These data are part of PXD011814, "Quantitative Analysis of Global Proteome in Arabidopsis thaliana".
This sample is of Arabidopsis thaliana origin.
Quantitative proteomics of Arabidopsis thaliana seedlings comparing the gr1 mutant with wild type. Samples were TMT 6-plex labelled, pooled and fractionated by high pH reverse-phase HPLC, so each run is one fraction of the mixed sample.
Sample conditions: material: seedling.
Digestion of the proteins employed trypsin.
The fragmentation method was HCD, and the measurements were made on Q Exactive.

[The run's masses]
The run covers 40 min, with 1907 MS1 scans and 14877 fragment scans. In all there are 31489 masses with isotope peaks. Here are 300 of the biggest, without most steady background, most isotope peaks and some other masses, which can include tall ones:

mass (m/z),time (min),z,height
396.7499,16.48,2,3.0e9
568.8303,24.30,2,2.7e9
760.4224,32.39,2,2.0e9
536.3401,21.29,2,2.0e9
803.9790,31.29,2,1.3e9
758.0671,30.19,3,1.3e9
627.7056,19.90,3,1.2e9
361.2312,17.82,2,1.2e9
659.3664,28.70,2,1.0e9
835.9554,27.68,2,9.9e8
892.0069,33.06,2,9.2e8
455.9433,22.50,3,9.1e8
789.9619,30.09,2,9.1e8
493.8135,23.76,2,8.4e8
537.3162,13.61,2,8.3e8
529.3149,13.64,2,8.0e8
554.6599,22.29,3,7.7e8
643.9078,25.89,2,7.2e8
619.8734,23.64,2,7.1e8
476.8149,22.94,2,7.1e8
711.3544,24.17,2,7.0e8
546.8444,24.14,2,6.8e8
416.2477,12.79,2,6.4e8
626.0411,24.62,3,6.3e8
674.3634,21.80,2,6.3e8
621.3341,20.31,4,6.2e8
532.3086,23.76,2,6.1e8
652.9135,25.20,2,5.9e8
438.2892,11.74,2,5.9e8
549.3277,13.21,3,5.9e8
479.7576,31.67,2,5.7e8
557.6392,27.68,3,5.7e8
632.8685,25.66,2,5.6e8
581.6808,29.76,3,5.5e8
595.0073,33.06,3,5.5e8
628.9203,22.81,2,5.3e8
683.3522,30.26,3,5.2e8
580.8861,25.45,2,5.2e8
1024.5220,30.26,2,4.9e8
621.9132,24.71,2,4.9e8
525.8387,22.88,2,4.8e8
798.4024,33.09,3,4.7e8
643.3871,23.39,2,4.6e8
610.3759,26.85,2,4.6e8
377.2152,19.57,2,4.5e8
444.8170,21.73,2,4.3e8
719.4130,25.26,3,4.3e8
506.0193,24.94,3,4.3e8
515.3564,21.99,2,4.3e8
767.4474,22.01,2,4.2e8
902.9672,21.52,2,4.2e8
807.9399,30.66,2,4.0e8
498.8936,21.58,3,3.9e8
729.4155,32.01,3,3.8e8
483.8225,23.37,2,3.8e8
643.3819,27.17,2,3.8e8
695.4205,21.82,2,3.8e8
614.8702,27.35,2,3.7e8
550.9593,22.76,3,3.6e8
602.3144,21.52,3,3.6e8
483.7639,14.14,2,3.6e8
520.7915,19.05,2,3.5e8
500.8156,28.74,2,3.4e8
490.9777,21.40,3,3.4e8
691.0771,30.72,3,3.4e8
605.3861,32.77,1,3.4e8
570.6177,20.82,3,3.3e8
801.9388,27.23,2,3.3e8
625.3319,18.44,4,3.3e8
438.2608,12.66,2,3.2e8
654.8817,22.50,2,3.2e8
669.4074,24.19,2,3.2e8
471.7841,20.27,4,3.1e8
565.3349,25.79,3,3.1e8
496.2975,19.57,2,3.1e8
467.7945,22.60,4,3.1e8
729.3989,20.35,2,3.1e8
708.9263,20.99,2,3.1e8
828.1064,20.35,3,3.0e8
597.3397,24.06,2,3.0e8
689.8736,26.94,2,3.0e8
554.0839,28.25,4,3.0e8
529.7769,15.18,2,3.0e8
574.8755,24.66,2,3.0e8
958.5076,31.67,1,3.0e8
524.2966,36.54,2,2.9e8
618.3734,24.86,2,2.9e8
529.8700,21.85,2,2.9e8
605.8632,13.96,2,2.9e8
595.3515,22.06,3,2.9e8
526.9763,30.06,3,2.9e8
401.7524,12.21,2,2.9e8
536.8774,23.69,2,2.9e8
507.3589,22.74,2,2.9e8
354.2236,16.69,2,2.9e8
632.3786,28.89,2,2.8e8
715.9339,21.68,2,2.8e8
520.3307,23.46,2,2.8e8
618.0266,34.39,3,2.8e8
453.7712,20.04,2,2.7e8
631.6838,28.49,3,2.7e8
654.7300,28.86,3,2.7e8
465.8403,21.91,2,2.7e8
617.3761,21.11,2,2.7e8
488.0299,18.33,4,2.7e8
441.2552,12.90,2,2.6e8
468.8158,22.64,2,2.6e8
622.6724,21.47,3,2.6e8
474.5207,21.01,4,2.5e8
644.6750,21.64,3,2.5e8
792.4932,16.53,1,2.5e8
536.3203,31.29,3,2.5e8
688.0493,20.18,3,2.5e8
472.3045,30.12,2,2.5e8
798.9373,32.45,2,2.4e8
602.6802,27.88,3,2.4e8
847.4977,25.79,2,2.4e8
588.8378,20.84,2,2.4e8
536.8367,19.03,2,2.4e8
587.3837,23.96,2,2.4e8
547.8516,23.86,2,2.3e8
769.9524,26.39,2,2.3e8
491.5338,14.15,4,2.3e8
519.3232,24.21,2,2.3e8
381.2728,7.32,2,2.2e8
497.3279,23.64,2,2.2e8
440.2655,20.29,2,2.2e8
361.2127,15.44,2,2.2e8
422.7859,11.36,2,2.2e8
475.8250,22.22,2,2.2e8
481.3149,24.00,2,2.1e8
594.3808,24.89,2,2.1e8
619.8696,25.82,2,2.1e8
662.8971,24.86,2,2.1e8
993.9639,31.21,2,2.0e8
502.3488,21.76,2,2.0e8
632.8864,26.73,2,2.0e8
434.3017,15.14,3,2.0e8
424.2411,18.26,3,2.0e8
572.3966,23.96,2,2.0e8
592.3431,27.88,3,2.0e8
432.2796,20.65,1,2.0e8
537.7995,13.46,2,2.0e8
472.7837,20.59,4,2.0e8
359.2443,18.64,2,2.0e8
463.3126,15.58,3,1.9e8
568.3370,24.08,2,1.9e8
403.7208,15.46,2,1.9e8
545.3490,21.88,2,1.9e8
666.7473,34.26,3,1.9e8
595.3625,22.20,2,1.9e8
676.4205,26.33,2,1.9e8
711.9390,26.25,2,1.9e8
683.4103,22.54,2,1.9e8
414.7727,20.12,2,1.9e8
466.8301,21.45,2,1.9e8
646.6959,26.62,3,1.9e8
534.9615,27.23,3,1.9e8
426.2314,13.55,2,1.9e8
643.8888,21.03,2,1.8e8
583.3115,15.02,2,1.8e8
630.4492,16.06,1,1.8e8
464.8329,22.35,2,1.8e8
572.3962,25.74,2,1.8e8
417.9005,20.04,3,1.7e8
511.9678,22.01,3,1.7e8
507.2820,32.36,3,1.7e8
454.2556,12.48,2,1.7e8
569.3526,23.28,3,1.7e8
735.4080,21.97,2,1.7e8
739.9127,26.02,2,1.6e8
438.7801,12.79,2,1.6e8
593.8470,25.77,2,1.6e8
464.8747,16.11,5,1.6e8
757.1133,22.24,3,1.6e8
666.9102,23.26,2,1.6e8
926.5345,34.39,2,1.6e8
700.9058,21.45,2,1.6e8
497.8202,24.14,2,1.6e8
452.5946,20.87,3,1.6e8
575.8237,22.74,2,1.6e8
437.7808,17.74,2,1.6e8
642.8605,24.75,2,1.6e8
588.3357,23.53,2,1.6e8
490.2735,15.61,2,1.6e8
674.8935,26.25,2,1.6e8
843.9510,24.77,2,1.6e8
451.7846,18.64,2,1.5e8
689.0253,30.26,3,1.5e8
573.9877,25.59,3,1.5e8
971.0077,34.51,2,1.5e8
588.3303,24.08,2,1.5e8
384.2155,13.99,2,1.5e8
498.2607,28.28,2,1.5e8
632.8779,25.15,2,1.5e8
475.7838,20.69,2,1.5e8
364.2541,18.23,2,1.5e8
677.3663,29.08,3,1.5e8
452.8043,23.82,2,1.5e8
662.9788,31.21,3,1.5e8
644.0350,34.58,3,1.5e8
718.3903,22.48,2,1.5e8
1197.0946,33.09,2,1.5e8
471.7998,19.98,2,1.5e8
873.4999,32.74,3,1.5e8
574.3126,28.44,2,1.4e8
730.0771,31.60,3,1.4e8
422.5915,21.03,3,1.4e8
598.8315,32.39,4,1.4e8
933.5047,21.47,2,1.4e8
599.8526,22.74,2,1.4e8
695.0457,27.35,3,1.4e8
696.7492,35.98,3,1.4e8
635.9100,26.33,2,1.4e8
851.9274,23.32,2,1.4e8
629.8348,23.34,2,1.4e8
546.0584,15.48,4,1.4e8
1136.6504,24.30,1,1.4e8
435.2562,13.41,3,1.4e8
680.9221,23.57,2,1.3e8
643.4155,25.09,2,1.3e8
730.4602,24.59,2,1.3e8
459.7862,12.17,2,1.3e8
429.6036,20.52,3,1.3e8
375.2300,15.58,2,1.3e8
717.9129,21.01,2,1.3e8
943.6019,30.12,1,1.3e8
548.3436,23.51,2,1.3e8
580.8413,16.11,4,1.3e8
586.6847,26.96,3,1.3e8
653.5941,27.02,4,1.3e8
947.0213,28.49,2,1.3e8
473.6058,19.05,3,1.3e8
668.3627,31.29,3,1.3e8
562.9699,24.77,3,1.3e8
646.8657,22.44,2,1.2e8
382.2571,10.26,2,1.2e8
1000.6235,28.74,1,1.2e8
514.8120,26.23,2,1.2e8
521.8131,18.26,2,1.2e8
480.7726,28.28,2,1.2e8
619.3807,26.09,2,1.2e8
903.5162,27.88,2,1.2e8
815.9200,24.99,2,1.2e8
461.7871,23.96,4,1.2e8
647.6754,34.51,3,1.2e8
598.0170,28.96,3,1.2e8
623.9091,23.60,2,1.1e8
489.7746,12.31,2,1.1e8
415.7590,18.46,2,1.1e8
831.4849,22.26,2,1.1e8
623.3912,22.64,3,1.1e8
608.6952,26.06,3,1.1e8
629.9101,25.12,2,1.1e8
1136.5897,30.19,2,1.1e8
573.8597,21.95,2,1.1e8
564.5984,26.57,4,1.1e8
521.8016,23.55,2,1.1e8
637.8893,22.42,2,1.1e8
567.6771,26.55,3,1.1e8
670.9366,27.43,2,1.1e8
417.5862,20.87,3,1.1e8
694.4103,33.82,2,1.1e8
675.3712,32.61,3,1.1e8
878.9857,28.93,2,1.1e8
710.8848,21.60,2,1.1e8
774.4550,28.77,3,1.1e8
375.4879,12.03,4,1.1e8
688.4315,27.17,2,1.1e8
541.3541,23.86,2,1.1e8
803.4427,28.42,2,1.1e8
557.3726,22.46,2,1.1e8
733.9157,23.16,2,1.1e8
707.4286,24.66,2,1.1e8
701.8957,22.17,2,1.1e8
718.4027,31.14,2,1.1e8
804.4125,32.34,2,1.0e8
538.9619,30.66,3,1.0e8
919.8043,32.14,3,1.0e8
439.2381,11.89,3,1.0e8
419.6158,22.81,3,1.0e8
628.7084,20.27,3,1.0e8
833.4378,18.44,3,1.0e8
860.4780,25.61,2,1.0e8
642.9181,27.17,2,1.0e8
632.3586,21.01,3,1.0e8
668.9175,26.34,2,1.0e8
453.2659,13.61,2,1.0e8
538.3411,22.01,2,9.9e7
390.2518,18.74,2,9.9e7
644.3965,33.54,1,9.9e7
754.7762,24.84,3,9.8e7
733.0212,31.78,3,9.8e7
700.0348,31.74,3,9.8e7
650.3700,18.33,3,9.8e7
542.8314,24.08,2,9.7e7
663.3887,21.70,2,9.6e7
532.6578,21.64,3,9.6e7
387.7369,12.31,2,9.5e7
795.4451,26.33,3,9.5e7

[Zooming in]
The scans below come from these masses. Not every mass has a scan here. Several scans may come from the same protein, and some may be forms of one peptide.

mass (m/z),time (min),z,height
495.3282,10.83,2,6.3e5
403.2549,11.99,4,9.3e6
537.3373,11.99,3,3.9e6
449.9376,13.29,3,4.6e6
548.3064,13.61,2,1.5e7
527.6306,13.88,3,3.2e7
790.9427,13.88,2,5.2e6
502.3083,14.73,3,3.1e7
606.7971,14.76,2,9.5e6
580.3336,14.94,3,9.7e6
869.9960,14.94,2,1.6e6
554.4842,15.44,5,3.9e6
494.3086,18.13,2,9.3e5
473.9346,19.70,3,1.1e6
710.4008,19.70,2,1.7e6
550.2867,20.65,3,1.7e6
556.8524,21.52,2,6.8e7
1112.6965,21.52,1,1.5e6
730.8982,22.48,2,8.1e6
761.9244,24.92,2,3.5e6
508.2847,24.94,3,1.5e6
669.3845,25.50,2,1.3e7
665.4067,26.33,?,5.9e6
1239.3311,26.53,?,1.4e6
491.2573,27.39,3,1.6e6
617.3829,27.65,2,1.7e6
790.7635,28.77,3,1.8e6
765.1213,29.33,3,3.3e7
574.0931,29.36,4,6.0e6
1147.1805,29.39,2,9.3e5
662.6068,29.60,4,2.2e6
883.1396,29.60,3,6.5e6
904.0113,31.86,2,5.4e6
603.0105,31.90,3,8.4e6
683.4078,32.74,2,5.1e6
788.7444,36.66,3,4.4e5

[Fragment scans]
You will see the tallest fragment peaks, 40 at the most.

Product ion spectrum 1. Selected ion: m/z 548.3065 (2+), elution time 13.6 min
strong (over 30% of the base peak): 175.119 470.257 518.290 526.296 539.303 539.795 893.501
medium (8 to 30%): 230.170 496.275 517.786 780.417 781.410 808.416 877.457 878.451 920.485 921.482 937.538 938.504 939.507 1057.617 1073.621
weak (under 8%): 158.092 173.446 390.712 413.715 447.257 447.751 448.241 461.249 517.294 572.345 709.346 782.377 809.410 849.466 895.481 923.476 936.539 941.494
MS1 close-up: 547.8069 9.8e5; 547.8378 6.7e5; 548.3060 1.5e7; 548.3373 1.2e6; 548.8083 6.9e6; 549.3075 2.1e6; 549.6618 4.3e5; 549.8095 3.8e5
What each peak is: no ion series assigned
Peptide: no reliable match

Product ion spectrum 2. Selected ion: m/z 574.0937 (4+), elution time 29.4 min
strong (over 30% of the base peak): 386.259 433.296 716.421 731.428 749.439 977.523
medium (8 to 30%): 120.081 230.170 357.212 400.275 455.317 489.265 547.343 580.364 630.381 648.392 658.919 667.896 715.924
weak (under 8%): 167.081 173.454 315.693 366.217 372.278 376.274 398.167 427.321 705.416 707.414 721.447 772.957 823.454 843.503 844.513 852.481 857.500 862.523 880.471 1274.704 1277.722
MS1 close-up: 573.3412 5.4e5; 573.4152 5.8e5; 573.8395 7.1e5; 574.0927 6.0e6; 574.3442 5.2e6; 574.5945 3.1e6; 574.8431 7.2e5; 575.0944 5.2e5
What each peak is: 376.27 y1 +K(+229.16), 433.30 y2 +G, 580.36 y3 +F, 823.45 y6 +GGE, 880.47 y7 +G, 977.52 y8 +P, 489.27 y8²⁺, 667.90 y9²⁺ +K(+229.16), 716.42 y10²⁺ +P, 772.96 y11²⁺ +L, 400.28 b2 +(+229.16)-GI, 547.34 b3 +F, 648.39 b4 +T, 749.44 b5 +T, 862.52 b6 +L, 658.92 b8²⁺ +PK(+229.16), 857.50 b13²⁺, 707.41 y10-H2O²⁺, 630.38 b4-H2O, 731.43 b5-H2O, 844.51 b6-H2O, 372.28 a2, 721.45 a5, 398.17 int(PGGGE), 427.32 int(PK(+229.16)-CO), 455.32 int(PK(+229.16)), 120.08 imm(F), 230.17 intact tag
Peptide: (+229.16)-GIFTTLPK(+229.16)PGGGEFGK(+229.16), near certain, 99%
From: Aconitate hydratase 3, mitochondrial (ACO3, Q9SIB9)

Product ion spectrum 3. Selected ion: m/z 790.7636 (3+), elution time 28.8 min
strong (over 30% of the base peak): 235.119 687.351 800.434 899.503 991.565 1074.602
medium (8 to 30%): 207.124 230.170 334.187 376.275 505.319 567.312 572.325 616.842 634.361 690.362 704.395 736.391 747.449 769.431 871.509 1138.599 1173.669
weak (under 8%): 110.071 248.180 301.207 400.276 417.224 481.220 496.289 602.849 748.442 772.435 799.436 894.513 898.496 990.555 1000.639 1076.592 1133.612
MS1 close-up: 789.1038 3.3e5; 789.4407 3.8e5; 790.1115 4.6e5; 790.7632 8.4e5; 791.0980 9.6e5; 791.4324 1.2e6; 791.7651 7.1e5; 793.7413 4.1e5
What each peak is: 376.28 y1 +K(+229.16), 505.32 y2 +E, 634.36 y3 +E, 747.45 y4 +I, 894.51 y5 +F, 991.57 y6 +P, 496.29 y6²⁺, 1138.60 y7 +M(+15.99), 736.39 y10²⁺ +PHV, 301.21 b1 +(+229.16)-A, 400.28 b2 +V, 572.33 b4 +GD, 687.35 b5 +D, 800.43 b6 +I, 899.50 b7 +V, 1133.61 b9 +PH, 567.31 b9²⁺, 616.84 b10²⁺ +V, 690.36 b11²⁺ +M(+15.99), 1074.60 y7-CH4SO, 1173.67 y8-CH4SO, 704.40 y10-CH4SO²⁺, 772.44 a6, 871.51 a7, 769.43 prec-CH4SO³⁺, 207.12 int(PH-CO), 235.12 int(PH), 334.19 int(VPH), 481.22 int(PHVM(+15.99)), 110.07 imm(H), 230.17 intact tag
Peptide: (+229.16)-AVGDDIVPHVM(+15.99)PFIEEK(+229.16), near certain, 99%
From: Importin subunit beta-1 (KPNB1, Q9FJD4)

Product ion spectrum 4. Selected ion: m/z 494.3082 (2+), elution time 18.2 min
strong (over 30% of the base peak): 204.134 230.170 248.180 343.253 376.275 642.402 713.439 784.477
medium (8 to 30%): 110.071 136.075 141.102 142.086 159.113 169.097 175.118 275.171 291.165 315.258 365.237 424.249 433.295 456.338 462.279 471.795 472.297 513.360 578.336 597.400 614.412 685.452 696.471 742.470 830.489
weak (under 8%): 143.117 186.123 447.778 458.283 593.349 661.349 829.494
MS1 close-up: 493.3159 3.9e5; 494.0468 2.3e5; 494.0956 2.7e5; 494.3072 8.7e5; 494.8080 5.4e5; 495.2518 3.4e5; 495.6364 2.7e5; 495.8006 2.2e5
What each peak is: no ion series assigned
Peptide: no peptide assigned

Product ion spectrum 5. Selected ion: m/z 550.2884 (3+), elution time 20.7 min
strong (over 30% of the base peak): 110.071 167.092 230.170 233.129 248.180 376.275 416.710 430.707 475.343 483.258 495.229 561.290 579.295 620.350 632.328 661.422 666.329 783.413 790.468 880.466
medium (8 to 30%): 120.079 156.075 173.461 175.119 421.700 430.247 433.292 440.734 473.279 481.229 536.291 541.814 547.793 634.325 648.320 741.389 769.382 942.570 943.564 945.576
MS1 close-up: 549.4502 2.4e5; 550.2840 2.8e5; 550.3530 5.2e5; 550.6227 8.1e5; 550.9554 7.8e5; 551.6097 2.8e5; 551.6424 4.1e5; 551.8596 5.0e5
What each peak is: 175.12 y1 +R, 473.28 y4 +AQV, 620.35 y5 +F, 783.41 y6 +Y, 880.47 y7 +P, 440.73 y7²⁺, 430.25 b2 +(+229.16)-EA, 561.29 b3 +M, 632.33 b4 +A, 769.38 b5 +H, 741.39 a5, 110.07 imm(H), 120.08 imm(F), 230.17 intact tag
Peptide: (+229.16)-EAMAHPYFAQVR, near certain, 99%
From: Casein kinase II subunit alpha-2 (CKA2, Q08466)

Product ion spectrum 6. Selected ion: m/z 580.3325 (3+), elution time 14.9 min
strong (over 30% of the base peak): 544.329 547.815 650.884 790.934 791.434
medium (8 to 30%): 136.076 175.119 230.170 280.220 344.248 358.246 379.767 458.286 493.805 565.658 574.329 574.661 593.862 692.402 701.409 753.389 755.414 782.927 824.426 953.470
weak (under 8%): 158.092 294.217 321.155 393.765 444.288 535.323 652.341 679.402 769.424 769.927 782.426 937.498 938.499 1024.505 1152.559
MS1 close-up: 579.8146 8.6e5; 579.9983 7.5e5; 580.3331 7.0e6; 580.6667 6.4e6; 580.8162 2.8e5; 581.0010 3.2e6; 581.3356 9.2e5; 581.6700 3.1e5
What each peak is: 175.12 y1 +R, 652.34 y5, 753.39 y6 +T, 824.43 y7 +A, 953.47 y8 +E, 1024.51 y9 +A, 1152.56 y10 +Q, 294.22 b1²⁺ +(+229.16)-K(+229.16), 358.25 b2²⁺ +Q, 393.77 b3²⁺ +A, 458.29 b4²⁺ +E, 493.81 b5²⁺ +A, 544.33 b6²⁺ +T, 593.86 b7²⁺ +V, 650.88 b8²⁺ +N, 701.41 b9²⁺ +T, 158.09 y1-NH3, 321.16 y2-NH3, 535.32 b6-H2O²⁺, 692.40 b9-H2O²⁺, 574.33 prec-H2O³⁺, 574.66 prec-NH3³⁺, 136.08 imm(Y), 230.17 intact tag
Peptide: (+229.16)-K(+229.16)QAEATVNTYR, near certain, 99%
From: Fe(3+)-Zn(2+) purple acid phosphatase 12 (PAP12, Q38924)

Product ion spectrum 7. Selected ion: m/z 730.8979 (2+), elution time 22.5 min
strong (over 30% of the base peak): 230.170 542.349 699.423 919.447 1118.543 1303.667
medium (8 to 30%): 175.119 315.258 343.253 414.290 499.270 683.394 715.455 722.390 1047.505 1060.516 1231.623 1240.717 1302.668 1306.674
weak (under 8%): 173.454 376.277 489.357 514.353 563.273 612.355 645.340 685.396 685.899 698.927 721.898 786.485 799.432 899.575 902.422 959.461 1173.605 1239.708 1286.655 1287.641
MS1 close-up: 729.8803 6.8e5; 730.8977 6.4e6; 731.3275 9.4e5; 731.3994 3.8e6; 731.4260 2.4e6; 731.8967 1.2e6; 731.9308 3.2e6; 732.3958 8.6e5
What each peak is: 175.12 y1 +R, 919.45 y7, 1047.51 y8 +Q, 1118.54 y9 +A, 343.25 b1 +(+229.16)-L, 414.29 b2 +A, 542.35 b3 +Q, 799.43 b5 +PC(+57.02), 959.46 b6 +C(+57.02), 1060.52 b7 +T, 645.34 y5-NH3, 902.42 y7-NH3, 315.26 a1, 514.35 a3, 721.90 prec-H2O²⁺, 722.39 prec-NH3²⁺, 230.17 intact tag
Peptide: (+229.16)-LAQPC(+57.02)C(+57.02)TLIR, near certain, 99%
From: Hydrophobic seed protein domain-containing protein (C24_LOCUS18868, A0A5S9XUT2)

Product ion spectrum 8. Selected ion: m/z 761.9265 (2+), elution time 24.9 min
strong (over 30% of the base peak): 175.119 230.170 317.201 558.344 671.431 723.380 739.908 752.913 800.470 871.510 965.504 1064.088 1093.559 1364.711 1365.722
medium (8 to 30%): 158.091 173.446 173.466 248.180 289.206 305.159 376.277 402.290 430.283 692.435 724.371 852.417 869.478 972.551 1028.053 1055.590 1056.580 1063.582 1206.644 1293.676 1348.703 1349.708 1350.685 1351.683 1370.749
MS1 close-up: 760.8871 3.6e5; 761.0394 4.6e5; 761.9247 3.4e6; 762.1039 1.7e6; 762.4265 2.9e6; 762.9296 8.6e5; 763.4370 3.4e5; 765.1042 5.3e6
What each peak is: 175.12 y1 +R, 723.38 y6, 852.42 y7 +E, 965.50 y8 +L, 1093.56 y9 +Q, 1206.64 y10 +L, 317.20 b1 +(+229.16)-S, 430.28 b2 +L, 558.34 b3 +Q, 671.43 b4 +L, 800.47 b5 +E, 871.51 b6 +A, 972.55 b7 +T, 158.09 y1-NH3, 305.16 y2-NH3, 1055.59 b8-H2O, 1056.58 b8-NH3, 289.21 a1, 402.29 a2, 752.91 prec-H2O²⁺, 230.17 intact tag
Peptide: (+229.16)-SLQLEATTQFR, near certain, 99%
From: Importin subunit alpha-2 (IMPA2, F4JL11)

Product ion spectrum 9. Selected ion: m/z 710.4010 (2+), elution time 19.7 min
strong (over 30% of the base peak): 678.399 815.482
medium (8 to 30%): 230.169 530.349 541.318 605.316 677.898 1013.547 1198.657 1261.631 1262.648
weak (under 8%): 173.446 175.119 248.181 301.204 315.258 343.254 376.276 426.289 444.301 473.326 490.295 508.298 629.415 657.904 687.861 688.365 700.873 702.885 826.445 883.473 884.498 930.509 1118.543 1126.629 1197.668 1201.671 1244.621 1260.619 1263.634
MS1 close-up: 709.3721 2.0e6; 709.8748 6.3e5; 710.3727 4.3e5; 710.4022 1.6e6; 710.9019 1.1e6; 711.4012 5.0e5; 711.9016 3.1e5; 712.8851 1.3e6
What each peak is: 376.28 y1 +K(+229.16), 473.33 y2 +P, 530.35 y3 +G, 629.42 y4 +V, 815.48 y6 +GE, 930.51 y7 +N(+0.98), 343.25 b1 +(+229.16)-L, 605.32 b3 +M(+15.99)N(+0.98), 1013.55 y8-CH4SO, 426.29 b2-CH4SO, 541.32 b3-CH4SO, 826.45 b6-CH4SO, 883.47 b7-CH4SO, 315.26 a1, 678.40 prec-CH4SO²⁺, 230.17 intact tag
Peptide: (+229.16)-LM(+15.99)N(+0.98)GEVGPK(+229.16), near certain, 99%
From: Aconitate hydratase 3, mitochondrial (ACO3, Q9SIB9)

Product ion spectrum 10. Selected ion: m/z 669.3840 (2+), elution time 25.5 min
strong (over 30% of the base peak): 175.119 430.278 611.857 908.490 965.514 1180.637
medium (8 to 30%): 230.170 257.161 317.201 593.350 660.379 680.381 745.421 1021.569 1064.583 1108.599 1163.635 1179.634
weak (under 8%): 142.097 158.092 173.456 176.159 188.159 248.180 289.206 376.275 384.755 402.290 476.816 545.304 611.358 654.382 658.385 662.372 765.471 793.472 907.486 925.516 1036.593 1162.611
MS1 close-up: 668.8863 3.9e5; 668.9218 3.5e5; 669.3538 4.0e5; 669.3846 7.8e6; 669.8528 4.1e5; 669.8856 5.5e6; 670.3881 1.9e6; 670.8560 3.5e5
What each peak is: 175.12 y1 +R, 545.30 y5, 658.39 y6 +I, 745.42 y7 +S, 1021.57 y9 +IY, 317.20 b1 +(+229.16)-S, 593.35 b3 +IY, 680.38 b4 +S, 793.47 b5 +I, 908.49 b6 +D, 965.51 b7 +G, 1064.58 b8 +V, 158.09 y1-NH3, 257.16 y2-NH3, 662.37 b4-H2O, 289.21 a1, 402.29 a2, 765.47 a5, 1036.59 a8, 660.38 prec-H2O²⁺, 230.17 intact tag
Peptide: (+229.16)-SIYSIDGVVR, near certain, 99%
From: NifU-like protein 4, mitochondrial (NIFU4, Q9LIG6)

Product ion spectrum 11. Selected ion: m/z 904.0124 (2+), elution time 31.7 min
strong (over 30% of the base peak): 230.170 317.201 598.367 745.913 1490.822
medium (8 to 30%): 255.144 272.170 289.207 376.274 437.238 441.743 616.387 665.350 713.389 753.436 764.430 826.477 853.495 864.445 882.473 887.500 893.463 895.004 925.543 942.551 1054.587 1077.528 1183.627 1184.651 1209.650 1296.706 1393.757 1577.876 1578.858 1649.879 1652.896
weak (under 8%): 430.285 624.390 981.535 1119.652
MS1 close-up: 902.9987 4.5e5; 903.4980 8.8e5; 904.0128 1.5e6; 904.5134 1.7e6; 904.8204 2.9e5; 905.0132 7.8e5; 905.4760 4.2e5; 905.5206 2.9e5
What each peak is: 272.17 y2 +PR, 598.37 y6, 713.39 y7 +D, 826.48 y8 +I, 925.54 y9 +V, 1054.59 y10 +E, 1183.63 y11 +E, 1296.71 y12 +I, 1393.76 y13 +P, 1490.82 y14 +P, 745.91 y14²⁺, 317.20 b1 +(+229.16)-S, 624.39 b4 +PPI, 753.44 b5 +E, 882.47 b6 +E, 981.54 b7 +V, 1209.65 b9 +ID, 255.14 y2-NH3, 289.21 a1, 895.00 prec-H2O²⁺, 437.24 int(PPIE), 665.35 int(PPIEEV), 230.17 intact tag
Peptide: (+229.16)-SPPIEEVIDAGVVPR, near certain, 99%
From: Importin subunit alpha-2 (IMPA2, F4JL11)

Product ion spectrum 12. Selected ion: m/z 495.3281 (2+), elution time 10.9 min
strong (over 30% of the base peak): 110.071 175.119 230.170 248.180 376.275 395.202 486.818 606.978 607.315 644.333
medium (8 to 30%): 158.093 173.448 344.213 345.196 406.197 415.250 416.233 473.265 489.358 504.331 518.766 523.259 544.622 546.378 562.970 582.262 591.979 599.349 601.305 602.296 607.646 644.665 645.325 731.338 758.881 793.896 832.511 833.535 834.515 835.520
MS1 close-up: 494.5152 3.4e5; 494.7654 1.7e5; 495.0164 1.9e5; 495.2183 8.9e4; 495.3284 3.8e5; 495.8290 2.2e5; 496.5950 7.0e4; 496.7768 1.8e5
What each peak is: no ion series assigned
Peptide: no peptide assigned

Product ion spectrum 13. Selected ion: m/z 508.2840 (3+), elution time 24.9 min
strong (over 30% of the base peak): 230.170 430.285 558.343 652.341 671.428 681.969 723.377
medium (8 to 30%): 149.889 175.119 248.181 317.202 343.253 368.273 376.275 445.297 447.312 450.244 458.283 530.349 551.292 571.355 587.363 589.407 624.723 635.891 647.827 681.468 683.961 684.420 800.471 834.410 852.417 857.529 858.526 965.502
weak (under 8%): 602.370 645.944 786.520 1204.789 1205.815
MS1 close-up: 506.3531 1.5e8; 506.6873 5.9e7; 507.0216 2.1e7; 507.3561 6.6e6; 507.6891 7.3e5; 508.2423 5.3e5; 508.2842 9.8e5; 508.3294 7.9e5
The same neutral mass as scan 8, at another charge and at about the same time. The peaks in common include scan 8's b2, b3, b4, b5, y1, y6, y7 and y8.
What each peak is: 175.12 y1 +R, 450.24 y3 +QF, 551.29 y4 +T, 652.34 y5 +T, 723.38 y6 +A, 852.42 y7 +E, 965.50 y8 +L, 317.20 b1 +(+229.16)-S, 430.29 b2 +L, 558.34 b3 +Q, 671.43 b4 +L, 800.47 b5 +E, 834.41 y7-H2O, 530.35 a3, 230.17 intact tag
Peptide: (+229.16)-SLQLEATTQFR, near certain, 99%
From: Importin subunit alpha-2 (IMPA2, F4JL11)

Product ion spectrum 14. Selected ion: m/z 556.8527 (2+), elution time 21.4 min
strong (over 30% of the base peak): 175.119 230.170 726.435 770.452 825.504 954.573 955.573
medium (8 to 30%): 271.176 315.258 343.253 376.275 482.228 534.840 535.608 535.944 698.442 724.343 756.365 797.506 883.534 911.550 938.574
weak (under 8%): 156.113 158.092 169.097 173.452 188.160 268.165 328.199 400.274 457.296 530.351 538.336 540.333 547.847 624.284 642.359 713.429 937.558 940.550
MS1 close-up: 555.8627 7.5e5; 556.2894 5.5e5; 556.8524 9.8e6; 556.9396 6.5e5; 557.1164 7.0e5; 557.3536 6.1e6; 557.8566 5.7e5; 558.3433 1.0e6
What each peak is: 175.12 y1 +R, 713.43 y7, 770.45 y8 +G, 343.25 b1 +(+229.16)-I, 400.27 b2 +G, 457.30 b3 +G, 726.44 b6 +TPA, 825.50 b7 +V, 938.57 b8 +L, 158.09 y1-NH3, 271.18 y2-NH3, 538.34 y5-NH3, 540.33 b4-H2O, 315.26 a1, 698.44 a6, 797.51 a7, 547.85 prec-H2O²⁺, 169.10 int(PA), 268.17 int(PAV), 230.17 intact tag
Peptide: (+229.16)-IGGTPAVLR, near certain, 99%
From: Dihydroxy-acid dehydratase, chloroplastic (DHAD, Q9LIR4)

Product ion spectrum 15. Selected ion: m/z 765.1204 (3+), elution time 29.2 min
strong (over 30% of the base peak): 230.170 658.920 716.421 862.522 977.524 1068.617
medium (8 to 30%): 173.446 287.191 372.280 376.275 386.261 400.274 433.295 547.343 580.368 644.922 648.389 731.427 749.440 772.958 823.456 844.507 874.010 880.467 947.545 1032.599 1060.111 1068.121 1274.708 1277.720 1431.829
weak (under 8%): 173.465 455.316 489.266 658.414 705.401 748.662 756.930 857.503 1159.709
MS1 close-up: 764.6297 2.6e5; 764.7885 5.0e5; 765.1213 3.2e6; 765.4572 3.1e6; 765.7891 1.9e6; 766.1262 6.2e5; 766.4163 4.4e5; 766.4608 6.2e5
The same neutral mass as scan 2, at another charge and at about the same time. The peaks in common include that scan's y2, y3, y6, y7, y8, y8²⁺, y10²⁺ and y11²⁺.
What each peak is: 376.28 y1 +K(+229.16), 433.30 y2 +G, 580.37 y3 +F, 823.46 y6 +GGE, 880.47 y7 +G, 977.52 y8 +P, 489.27 y8²⁺, 1431.83 y10 +PK(+229.16), 716.42 y10²⁺, 772.96 y11²⁺ +L, 874.01 y13²⁺ +TT, 947.55 y14²⁺ +F, 287.19 b1 +(+229.16)-G, 400.27 b2 +I, 547.34 b3 +F, 648.39 b4 +T, 749.44 b5 +T, 862.52 b6 +L, 658.92 b8²⁺ +PK(+229.16), 857.50 b13²⁺, 731.43 b5-H2O, 844.51 b6-H2O, 372.28 a2, 455.32 int(PK(+229.16)), 230.17 intact tag
Peptide: (+229.16)-GIFTTLPK(+229.16)PGGGEFGK(+229.16), near certain, 99%
From: Aconitate hydratase 3, mitochondrial (ACO3, Q9SIB9)

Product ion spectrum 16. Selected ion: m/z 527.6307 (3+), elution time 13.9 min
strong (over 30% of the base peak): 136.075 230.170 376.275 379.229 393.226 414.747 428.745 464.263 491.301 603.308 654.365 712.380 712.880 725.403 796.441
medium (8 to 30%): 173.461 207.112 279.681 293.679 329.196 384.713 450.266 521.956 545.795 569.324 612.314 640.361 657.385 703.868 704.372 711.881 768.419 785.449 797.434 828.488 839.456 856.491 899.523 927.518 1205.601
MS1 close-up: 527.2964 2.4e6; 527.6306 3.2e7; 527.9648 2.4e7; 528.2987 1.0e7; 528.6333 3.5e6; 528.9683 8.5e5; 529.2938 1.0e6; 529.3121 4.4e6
What each peak is: 376.28 y1 +K(+229.16), 491.30 y2 +D, 654.37 y3 +Y, 725.40 y4 +A, 796.44 y5 +A, 293.68 b3²⁺ +(+229.16)-RAE, 657.39 b4 +A, 329.20 b4²⁺, 785.45 b5 +Q, 393.23 b5²⁺, 428.75 b6²⁺ +A, 927.52 b7 +A, 464.26 b7²⁺, 545.80 b8²⁺ +Y, 1205.60 b9 +D, 603.31 b9²⁺, 569.32 b3-NH3, 640.36 b4-NH3, 768.42 b5-NH3, 384.71 b5-NH3²⁺, 839.46 b6-NH3, 899.52 a7, 521.96 prec-NH3³⁺, 136.08 imm(Y), 230.17 intact tag
Peptide: (+229.16)-RAEAQAAYDK(+229.16), near certain, 99%
From: FAM10 family protein At4g22670 (At4g22670, Q93YR3)

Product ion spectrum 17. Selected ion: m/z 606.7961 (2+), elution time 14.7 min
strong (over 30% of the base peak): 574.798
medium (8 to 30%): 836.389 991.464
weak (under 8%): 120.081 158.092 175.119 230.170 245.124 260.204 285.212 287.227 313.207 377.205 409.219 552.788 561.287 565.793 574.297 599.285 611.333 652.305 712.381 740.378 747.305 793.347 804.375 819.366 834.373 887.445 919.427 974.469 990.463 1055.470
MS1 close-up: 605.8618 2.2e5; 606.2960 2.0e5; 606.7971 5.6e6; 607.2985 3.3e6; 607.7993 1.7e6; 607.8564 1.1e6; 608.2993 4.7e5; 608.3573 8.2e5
What each peak is: 175.12 y1 +R, 409.22 y3 +FS, 652.31 y5 +NE, 836.39 y7 +PS, 377.21 b1 +(+229.16)-M(+15.99), 561.29 b3 +PS, 804.38 b5 +NE, 158.09 y1-NH3, 245.12 y2-NH3, 819.37 y7-NH3, 611.33 b4-CH4SO, 740.38 b5-CH4SO, 887.45 b6-CH4SO, 574.80 prec-CH4SO²⁺, 120.08 imm(F), 230.17 intact tag
Peptide: (+229.16)-M(+15.99)PSNEFSR, near certain, 99%
From: Proliferating cellular nuclear antigen 1 (PCNA, Q9M7Q7)

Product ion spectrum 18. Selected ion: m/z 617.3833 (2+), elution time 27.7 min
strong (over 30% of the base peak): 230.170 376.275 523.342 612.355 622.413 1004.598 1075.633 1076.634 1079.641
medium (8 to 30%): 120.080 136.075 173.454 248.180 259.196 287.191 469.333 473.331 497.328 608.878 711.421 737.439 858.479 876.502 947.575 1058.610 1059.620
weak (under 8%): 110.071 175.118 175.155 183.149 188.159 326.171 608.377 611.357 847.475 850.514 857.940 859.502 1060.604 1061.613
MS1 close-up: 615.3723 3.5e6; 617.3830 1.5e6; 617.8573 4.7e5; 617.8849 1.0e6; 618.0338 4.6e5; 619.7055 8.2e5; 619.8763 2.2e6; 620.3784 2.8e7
What each peak is: 376.28 y1 +K(+229.16), 523.34 y2 +F, 622.41 y3 +V, 737.44 y4 +D, 850.51 y5 +I, 947.58 y6 +P, 287.19 b1 +(+229.16)-G, 497.33 b3 +PI, 612.36 b4 +D, 711.42 b5 +V, 259.20 a1, 469.33 a3, 608.38 prec-H2O²⁺, 326.17 int(PID), 120.08 imm(F), 230.17 intact tag
Peptide: (+229.16)-GPIDVFK(+229.16), near certain, 99%
From: Uncharacterized protein (C24_LOCUS6095, A0A5S9WTA8)

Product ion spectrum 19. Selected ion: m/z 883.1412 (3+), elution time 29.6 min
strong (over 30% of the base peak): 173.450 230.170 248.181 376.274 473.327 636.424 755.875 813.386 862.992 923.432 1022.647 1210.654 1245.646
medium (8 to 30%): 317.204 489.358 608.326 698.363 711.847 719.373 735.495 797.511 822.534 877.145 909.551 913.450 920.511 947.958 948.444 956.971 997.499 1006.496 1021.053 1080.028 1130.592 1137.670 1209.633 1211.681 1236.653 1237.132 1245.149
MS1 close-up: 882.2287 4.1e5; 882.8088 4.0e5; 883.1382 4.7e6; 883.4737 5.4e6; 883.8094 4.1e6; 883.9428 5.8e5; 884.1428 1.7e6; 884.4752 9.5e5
What each peak is: 376.27 y1 +K(+229.16), 489.36 y2 +L, 636.42 y3 +F, 735.50 y4 +V, 822.53 y5 +S, 909.55 y6 +S, 1022.65 y7 +L, 1137.67 y8 +D, 862.99 y11²⁺ +K(+229.16)DD, 920.51 y12²⁺ +D, 1130.59 y16²⁺, 317.20 b1 +(+229.16)-S, 608.33 b4 +AGY, 923.43 b7 +AED, 698.36 b9²⁺ +K(+229.16)D, 755.88 b10²⁺ +D, 813.39 b11²⁺ +D, 913.45 b13²⁺ +LS, 956.97 b14²⁺ +S, 1006.50 b15²⁺ +V, 1080.03 b16²⁺ +F, 947.96 b14-H2O²⁺, 948.44 b14-NH3²⁺, 997.50 b15-H2O²⁺, 877.15 prec-H2O³⁺, 230.17 intact tag
Peptide: (+229.16)-SAGYAEDK(+229.16)DDDLSSVFLK(+229.16), near certain, 99%
From: Ureidoglycolate hydrolase (UAH, Q8VXY9)

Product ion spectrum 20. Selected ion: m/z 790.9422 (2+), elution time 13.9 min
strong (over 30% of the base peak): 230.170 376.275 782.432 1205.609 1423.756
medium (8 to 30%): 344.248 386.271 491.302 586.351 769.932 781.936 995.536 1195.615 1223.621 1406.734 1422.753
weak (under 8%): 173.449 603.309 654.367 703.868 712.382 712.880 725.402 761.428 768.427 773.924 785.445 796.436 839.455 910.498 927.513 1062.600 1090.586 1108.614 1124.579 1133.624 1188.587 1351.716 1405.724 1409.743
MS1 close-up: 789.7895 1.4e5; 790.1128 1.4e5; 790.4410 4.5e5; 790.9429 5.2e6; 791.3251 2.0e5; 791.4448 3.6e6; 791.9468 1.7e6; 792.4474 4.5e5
Same neutral mass as scan 16, at another charge and at about the same time. The peaks in common include scan 16's b7, b9, b9²⁺, y1, y2, y3, y4 and y5.
What each peak is: 376.28 y1 +K(+229.16), 491.30 y2 +D, 654.37 y3 +Y, 725.40 y4 +A, 796.44 y5 +A, 995.54 y7 +AQ, 1124.58 y8 +E, 1195.62 y9 +A, 386.27 b1 +(+229.16)-R, 586.35 b3 +AE, 785.45 b5 +AQ, 927.51 b7 +AA, 1090.59 b8 +Y, 1205.61 b9 +D, 603.31 b9²⁺, 768.43 b5-NH3, 839.46 b6-NH3, 910.50 b7-NH3, 1188.59 b9-NH3, 781.94 prec-H2O²⁺, 782.43 prec-NH3²⁺, 230.17 intact tag
Peptide: (+229.16)-RAEAQAAYDK(+229.16), near certain, 99%
From: FAM10 family protein At4g22670 (At4g22670, Q93YR3)

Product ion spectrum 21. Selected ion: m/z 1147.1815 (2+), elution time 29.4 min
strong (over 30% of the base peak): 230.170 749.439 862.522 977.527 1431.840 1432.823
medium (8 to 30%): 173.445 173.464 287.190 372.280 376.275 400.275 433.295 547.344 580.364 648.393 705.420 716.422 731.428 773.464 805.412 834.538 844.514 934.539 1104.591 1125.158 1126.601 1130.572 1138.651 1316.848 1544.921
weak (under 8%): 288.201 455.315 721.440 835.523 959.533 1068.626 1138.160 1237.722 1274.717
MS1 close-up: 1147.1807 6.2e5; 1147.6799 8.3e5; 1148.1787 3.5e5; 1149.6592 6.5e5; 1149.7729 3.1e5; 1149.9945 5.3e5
Same neutral mass as scan 2, in a different charge state and at about the same time. Shared peaks include that scan's b4, b5, b6, y1, y2, y3, y8 and y10²⁺.
What each peak is: 376.28 y1 +K(+229.16), 433.30 y2 +G, 580.36 y3 +F, 977.53 y8, 1431.84 y10 +PK(+229.16), 716.42 y10²⁺, 1544.92 y11 +L, 287.19 b1 +(+229.16)-G, 400.28 b2 +I, 547.34 b3 +F, 648.39 b4 +T, 749.44 b5 +T, 862.52 b6 +L, 1316.85 b8 +PK(+229.16), 959.53 b15²⁺, 731.43 b5-H2O, 844.51 b6-H2O, 372.28 a2, 721.44 a5, 1138.16 prec-H2O²⁺, 455.32 int(PK(+229.16)), 230.17 intact tag
Peptide: (+229.16)-GIFTTLPK(+229.16)PGGGEFGK(+229.16), near certain, 99%
From: Aconitate hydratase 3, mitochondrial (ACO3, Q9SIB9)

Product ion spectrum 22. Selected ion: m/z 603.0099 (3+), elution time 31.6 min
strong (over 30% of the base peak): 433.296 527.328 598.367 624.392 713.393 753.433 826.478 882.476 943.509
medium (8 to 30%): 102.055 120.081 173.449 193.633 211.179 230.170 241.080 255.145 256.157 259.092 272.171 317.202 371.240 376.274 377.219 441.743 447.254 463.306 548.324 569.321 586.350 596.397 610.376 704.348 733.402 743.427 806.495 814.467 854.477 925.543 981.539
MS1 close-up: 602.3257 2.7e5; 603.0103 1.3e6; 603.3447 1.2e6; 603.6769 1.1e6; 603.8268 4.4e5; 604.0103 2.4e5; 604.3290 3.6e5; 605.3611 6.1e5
The same neutral mass as scan 11, at another charge and at about the same time. Recurring here: scan 11's b5, b6, b7, y2, y6, y7, y8 and y9.
What each peak is: 272.17 y2 +PR, 371.24 y3 +V, 527.33 y5 +GV, 598.37 y6 +A, 713.39 y7 +D, 826.48 y8 +I, 925.54 y9 +V, 317.20 b1 +(+229.16)-S, 624.39 b4 +PPI, 753.43 b5 +E, 882.48 b6 +E, 981.54 b7 +V, 255.15 y2-NH3, 596.40 a4, 854.48 a6, 241.08 int(EE-H2O), 259.09 int(EE), 102.06 imm(E), 230.17 intact tag
Peptide: (+229.16)-SPPIEEVIDAGVVPR, near certain, 99%
From: Importin subunit alpha-2 (IMPA2, F4JL11)

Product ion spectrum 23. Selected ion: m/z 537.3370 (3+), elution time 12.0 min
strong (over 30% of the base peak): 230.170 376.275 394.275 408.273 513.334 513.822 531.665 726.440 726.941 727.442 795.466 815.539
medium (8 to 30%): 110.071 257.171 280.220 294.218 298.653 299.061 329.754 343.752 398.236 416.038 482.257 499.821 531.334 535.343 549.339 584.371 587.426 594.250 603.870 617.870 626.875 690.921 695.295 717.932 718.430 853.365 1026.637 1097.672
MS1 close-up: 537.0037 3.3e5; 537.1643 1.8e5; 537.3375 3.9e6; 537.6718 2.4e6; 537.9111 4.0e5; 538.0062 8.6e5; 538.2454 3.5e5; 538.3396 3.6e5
What each peak is: 376.28 y1 +K(+229.16), 513.33 y2 +H, 257.17 y2²⁺, 584.37 y3 +A, 795.47 y5 +PN, 398.24 y5²⁺, 587.43 b1 +(+229.16)-K(+229.16), 294.22 b1²⁺, 343.75 b2²⁺ +V, 815.54 b3 +E, 408.27 b3²⁺, 1026.64 b5 +PN, 513.82 b5²⁺, 1097.67 b6 +A, 549.34 b6²⁺, 617.87 b7²⁺ +H, 531.33 prec-H2O³⁺, 531.67 prec-NH3³⁺, 110.07 imm(H), 230.17 intact tag
Peptide: (+229.16)-K(+229.16)VEPNAHK(+229.16), near certain, 99%
From: FAM10 family protein At4g22670 (At4g22670, Q93YR3)

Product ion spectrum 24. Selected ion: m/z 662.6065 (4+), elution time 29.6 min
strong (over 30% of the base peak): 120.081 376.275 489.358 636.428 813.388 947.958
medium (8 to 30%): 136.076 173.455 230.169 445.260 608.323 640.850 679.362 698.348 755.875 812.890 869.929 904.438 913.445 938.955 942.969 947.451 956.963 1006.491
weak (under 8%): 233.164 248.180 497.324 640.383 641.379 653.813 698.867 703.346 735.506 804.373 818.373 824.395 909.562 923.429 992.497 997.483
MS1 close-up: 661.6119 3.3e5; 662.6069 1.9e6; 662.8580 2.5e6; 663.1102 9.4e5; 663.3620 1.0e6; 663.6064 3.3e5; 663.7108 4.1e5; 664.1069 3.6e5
The same neutral mass as scan 19, in a different charge state and at about the same time. Recurring here: scan 19's b11²⁺, b13²⁺, b14²⁺, b15²⁺, y1, y2, y3 and y6.
What each peak is: 376.28 y1 +K(+229.16), 489.36 y2 +L, 636.43 y3 +F, 909.56 y6 +SSV, 445.26 b3 +(+229.16)-SAG, 608.32 b4 +Y, 679.36 b5 +A, 923.43 b7 +ED, 640.85 b8²⁺ +K(+229.16), 755.88 b10²⁺ +DD, 813.39 b11²⁺ +D, 869.93 b12²⁺ +L, 913.45 b13²⁺ +S, 956.96 b14²⁺ +S, 1006.49 b15²⁺ +V, 904.44 b13-H2O²⁺, 947.96 b14-H2O²⁺, 997.48 b15-H2O²⁺, 703.35 int(DK(+229.16)DD), 120.08 imm(F), 136.08 imm(Y), 230.17 intact tag
Peptide: (+229.16)-SAGYAEDK(+229.16)DDDLSSVFLK(+229.16), near certain, 99%
From: Ureidoglycolate hydrolase (UAH, Q8VXY9)

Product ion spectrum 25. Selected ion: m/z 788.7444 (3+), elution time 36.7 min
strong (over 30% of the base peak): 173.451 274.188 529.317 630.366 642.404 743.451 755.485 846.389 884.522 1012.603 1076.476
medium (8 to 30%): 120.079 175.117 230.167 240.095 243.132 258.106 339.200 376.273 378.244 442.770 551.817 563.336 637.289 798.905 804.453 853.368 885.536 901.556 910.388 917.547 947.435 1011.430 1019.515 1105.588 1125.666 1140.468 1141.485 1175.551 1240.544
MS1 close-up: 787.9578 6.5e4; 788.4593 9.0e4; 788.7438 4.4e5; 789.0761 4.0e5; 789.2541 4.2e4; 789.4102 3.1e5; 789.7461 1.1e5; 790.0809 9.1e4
What each peak is: 175.12 y1 +R, 274.19 y2 +V, 637.29 y5 +TM(+15.99)D, 853.37 y7 +SE, 910.39 y8 +G, 1011.43 y9 +T, 1140.47 y10 +E, 529.32 b3 +(+229.16)-AVE, 642.40 b4 +I, 755.49 b5 +L, 884.52 b6 +E, 1012.60 b7 +Q, 1125.67 b8 +L, 846.39 y8-CH4SO, 947.44 y9-CH4SO, 1076.48 y10-CH4SO, 1175.55 y11-CH4SO, 240.10 int(EQ-H2O), 243.13 int(EI), 258.11 int(EQ), 230.17 intact tag
Peptide: (+229.16)-AVEILEQLVETGSETM(+15.99)DVR, near certain, 99%
From: T-complex protein 1 subunit theta (CCT8, Q94K05)

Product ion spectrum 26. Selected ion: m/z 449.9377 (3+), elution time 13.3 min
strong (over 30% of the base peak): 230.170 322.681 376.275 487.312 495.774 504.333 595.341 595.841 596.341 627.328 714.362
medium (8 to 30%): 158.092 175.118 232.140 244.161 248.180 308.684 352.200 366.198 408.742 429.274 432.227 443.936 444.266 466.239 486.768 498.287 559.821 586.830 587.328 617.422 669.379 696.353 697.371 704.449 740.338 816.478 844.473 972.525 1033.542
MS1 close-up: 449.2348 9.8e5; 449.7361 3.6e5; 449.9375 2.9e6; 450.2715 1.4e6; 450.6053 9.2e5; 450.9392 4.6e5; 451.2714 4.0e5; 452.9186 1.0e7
What each peak is: 376.28 y1 +K(+229.16), 504.33 y2 +Q, 617.42 y3 +L, 704.45 y4 +S, 322.68 b3²⁺ +(+229.16)-REE, 366.20 b4²⁺ +S, 844.47 b5 +L, 972.53 b6 +Q, 486.77 b6²⁺, 498.29 b2-NH3, 627.33 b3-NH3, 714.36 b4-NH3, 816.48 a5, 443.94 prec-H2O³⁺, 444.27 prec-NH3³⁺, 230.17 intact tag
Peptide: (+229.16)-REESLQK(+229.16), near certain, 98%
From: Importin subunit alpha-2 (IMPA2, F4JL11)

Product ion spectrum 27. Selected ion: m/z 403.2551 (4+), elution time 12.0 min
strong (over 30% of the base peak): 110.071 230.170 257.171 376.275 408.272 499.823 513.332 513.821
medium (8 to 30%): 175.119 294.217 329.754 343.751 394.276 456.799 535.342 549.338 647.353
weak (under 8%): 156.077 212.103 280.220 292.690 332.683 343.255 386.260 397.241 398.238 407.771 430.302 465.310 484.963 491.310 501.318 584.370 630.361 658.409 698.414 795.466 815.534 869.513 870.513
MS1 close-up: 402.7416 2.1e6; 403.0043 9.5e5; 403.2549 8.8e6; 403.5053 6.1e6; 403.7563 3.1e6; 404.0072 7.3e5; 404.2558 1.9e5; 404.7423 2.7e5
Same neutral mass as scan 23, at another charge and at about the same time. The peaks in common include that scan's b5²⁺, b6²⁺, y1, y2, y2²⁺, y3, y5 and y5²⁺.
What each peak is: 376.28 y1 +K(+229.16), 513.33 y2 +H, 257.17 y2²⁺, 584.37 y3 +A, 292.69 y3²⁺, 698.41 y4 +N, 795.47 y5 +P, 398.24 y5²⁺, 294.22 b1²⁺ +(+229.16)-K(+229.16), 343.75 b2²⁺ +V, 815.53 b3 +E, 408.27 b3²⁺, 456.80 b4²⁺ +P, 513.82 b5²⁺ +N, 549.34 b6²⁺ +A, 212.10 int(PN), 110.07 imm(H), 230.17 intact tag
Peptide: (+229.16)-K(+229.16)VEPNAHK(+229.16), near certain, 99%
From: FAM10 family protein At4g22670 (At4g22670, Q93YR3)

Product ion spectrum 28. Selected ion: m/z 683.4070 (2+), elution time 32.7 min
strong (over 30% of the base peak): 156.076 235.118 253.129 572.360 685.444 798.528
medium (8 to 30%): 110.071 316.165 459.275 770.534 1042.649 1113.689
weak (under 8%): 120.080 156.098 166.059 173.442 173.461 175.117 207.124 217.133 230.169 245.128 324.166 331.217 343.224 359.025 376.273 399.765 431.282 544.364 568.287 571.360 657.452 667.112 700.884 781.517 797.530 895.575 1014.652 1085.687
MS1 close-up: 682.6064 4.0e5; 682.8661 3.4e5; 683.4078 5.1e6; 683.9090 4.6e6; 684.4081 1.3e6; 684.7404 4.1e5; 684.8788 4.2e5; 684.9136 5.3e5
What each peak is: 156.08 y1 +H, 253.13 y2 +P, 324.17 y3 +A, 568.29 y5 +PF, 331.22 b1 +(+229.16)-T, 459.28 b2 +Q, 572.36 b3 +L, 685.44 b4 +L, 798.53 b5 +I, 895.58 b6 +P, 1042.65 b7 +F, 1113.69 b8 +A, 235.12 y2-H2O, 431.28 a2, 544.36 a3, 657.45 a4, 770.53 a5, 1014.65 a7, 1085.69 a8, 217.13 int(PF-CO), 245.13 int(PF), 316.17 int(PFA), 110.07 imm(H), 120.08 imm(F), 230.17 intact tag
Peptide: (+229.16)-TQLLIPFAPH, near certain, 99%
From: Importin subunit beta-1 (KPNB1, Q9FJD4)

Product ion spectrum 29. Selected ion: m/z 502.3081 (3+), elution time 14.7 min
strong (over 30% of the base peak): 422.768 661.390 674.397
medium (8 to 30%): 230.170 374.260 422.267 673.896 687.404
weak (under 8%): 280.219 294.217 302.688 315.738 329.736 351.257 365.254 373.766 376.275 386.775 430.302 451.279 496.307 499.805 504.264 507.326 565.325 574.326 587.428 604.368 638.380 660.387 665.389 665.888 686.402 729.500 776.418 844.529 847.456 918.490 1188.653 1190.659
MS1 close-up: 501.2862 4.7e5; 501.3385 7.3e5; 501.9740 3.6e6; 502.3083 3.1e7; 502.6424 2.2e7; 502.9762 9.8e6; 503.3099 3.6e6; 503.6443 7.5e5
What each peak is: no ion series assigned
Peptide: none found

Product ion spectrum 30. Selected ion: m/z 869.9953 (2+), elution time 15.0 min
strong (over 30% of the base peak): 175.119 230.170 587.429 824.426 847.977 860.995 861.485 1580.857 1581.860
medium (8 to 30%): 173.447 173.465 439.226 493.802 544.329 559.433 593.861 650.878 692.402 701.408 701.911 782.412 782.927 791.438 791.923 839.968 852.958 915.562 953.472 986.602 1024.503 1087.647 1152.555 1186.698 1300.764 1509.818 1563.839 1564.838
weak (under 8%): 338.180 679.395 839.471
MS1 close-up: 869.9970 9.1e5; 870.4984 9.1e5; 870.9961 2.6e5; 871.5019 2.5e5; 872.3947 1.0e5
The same neutral mass as scan 6, in a different charge state and at about the same time. Recurring here: that scan's b7²⁺, b8²⁺, b9²⁺, y1, y7, y8, y9 and y10.
What each peak is: 175.12 y1 +R, 338.18 y2 +Y, 439.23 y3 +T, 824.43 y7, 953.47 y8 +E, 1024.50 y9 +A, 1152.56 y10 +Q, 587.43 b1 +(+229.16)-K(+229.16), 915.56 b4 +QAE, 986.60 b5 +A, 493.80 b5²⁺, 1087.65 b6 +T, 544.33 b6²⁺, 1186.70 b7 +V, 593.86 b7²⁺, 1300.76 b8 +N, 650.88 b8²⁺, 701.41 b9²⁺ +T, 782.93 b10²⁺ +Y, 692.40 b9-H2O²⁺, 559.43 a1, 861.00 prec-H2O²⁺, 861.49 prec-NH3²⁺, 230.17 intact tag, 701.91 b9²⁺ iso1
Peptide: (+229.16)-K(+229.16)QAEATVNTYR, near certain, 99%
From: Fe(3+)-Zn(2+) purple acid phosphatase 12 (PAP12, Q38924)

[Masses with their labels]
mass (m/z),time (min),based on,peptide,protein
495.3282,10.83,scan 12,unlabelled,-
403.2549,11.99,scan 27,(+229.16)-K(+229.16)VEPNAHK(+229.16),At4g22670
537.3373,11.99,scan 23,(+229.16)-K(+229.16)VEPNAHK(+229.16),At4g22670
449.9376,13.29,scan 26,(+229.16)-REESLQK(+229.16),IMPA2
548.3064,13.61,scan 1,unlabelled,-
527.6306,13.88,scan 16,(+229.16)-RAEAQAAYDK(+229.16),At4g22670
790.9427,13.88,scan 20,(+229.16)-RAEAQAAYDK(+229.16),At4g22670
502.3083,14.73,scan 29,unlabelled,-
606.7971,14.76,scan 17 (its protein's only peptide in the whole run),(+229.16)-M(+15.99)PSNEFSR,PCNA (rests on one peptide)
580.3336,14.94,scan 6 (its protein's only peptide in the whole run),(+229.16)-K(+229.16)QAEATVNTYR,PAP12 (rests on one peptide)
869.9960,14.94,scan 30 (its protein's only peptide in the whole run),(+229.16)-K(+229.16)QAEATVNTYR,PAP12 (rests on one peptide)
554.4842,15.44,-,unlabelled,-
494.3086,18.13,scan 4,unlabelled,-
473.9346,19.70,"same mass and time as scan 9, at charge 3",(+229.16)-LM(+15.99)N(+0.98)GEVGPK(+229.16),ACO3
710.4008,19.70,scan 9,(+229.16)-LM(+15.99)N(+0.98)GEVGPK(+229.16),ACO3
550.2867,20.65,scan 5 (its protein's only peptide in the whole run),(+229.16)-EAMAHPYFAQVR,CKA2 (rests on one peptide)
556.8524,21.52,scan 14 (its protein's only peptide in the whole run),(+229.16)-IGGTPAVLR,DHAD (rests on one peptide)
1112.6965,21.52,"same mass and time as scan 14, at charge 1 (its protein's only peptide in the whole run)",(+229.16)-IGGTPAVLR,DHAD (rests on one peptide)
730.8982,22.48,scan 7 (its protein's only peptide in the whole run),(+229.16)-LAQPC(+57.02)C(+57.02)TLIR,Hydrophobic seed protein domain-containing protein (A0A5S9XUT2) (rests on one peptide)
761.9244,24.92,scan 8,(+229.16)-SLQLEATTQFR,IMPA2
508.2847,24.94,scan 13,(+229.16)-SLQLEATTQFR,IMPA2
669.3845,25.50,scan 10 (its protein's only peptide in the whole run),(+229.16)-SIYSIDGVVR,NIFU4 (rests on one peptide)
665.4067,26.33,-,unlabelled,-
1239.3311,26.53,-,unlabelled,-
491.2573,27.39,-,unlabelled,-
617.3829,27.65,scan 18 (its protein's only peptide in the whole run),(+229.16)-GPIDVFK(+229.16),Uncharacterized protein (A0A5S9WTA8) (rests on one peptide)
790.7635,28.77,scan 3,(+229.16)-AVGDDIVPHVM(+15.99)PFIEEK(+229.16),KPNB1
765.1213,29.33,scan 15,(+229.16)-GIFTTLPK(+229.16)PGGGEFGK(+229.16),ACO3
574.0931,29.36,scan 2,(+229.16)-GIFTTLPK(+229.16)PGGGEFGK(+229.16),ACO3
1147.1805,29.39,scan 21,(+229.16)-GIFTTLPK(+229.16)PGGGEFGK(+229.16),ACO3
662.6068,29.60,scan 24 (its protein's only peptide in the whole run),(+229.16)-SAGYAEDK(+229.16)DDDLSSVFLK(+229.16),UAH (rests on one peptide)
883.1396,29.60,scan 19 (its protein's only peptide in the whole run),(+229.16)-SAGYAEDK(+229.16)DDDLSSVFLK(+229.16),UAH (rests on one peptide)
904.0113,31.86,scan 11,(+229.16)-SPPIEEVIDAGVVPR,IMPA2
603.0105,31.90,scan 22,(+229.16)-SPPIEEVIDAGVVPR,IMPA2
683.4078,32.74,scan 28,(+229.16)-TQLLIPFAPH,KPNB1
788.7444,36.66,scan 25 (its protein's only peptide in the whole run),(+229.16)-AVEILEQLVETGSETM(+15.99)DVR,CCT8 (rests on one peptide)

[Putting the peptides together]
- Scans 2, 9, 15 and 21: 2 peptides of Aconitate hydratase 3, mitochondrial (ACO3, Q9SIB9). These scans cover residues 101-116 and 829-837 of its 990 residues.
- Scans 3 and 28: 2 peptides of Importin subunit beta-1 (KPNB1, Q9FJD4). These scans cover residues 359-375 and 782-791 of its 870 residues.
- Scans 8, 11, 13, 22 and 26: 3 peptides of Importin subunit alpha-2 (IMPA2, F4JL11). These scans cover residues 41-47, 92-102 and 110-124 of its 535 residues.
- Scans 16, 20, 23 and 27: 2 peptides of FAM10 family protein At4g22670 (At4g22670, Q93YR3). These scans cover residues 232-239 and 267-276 of its 441 residues.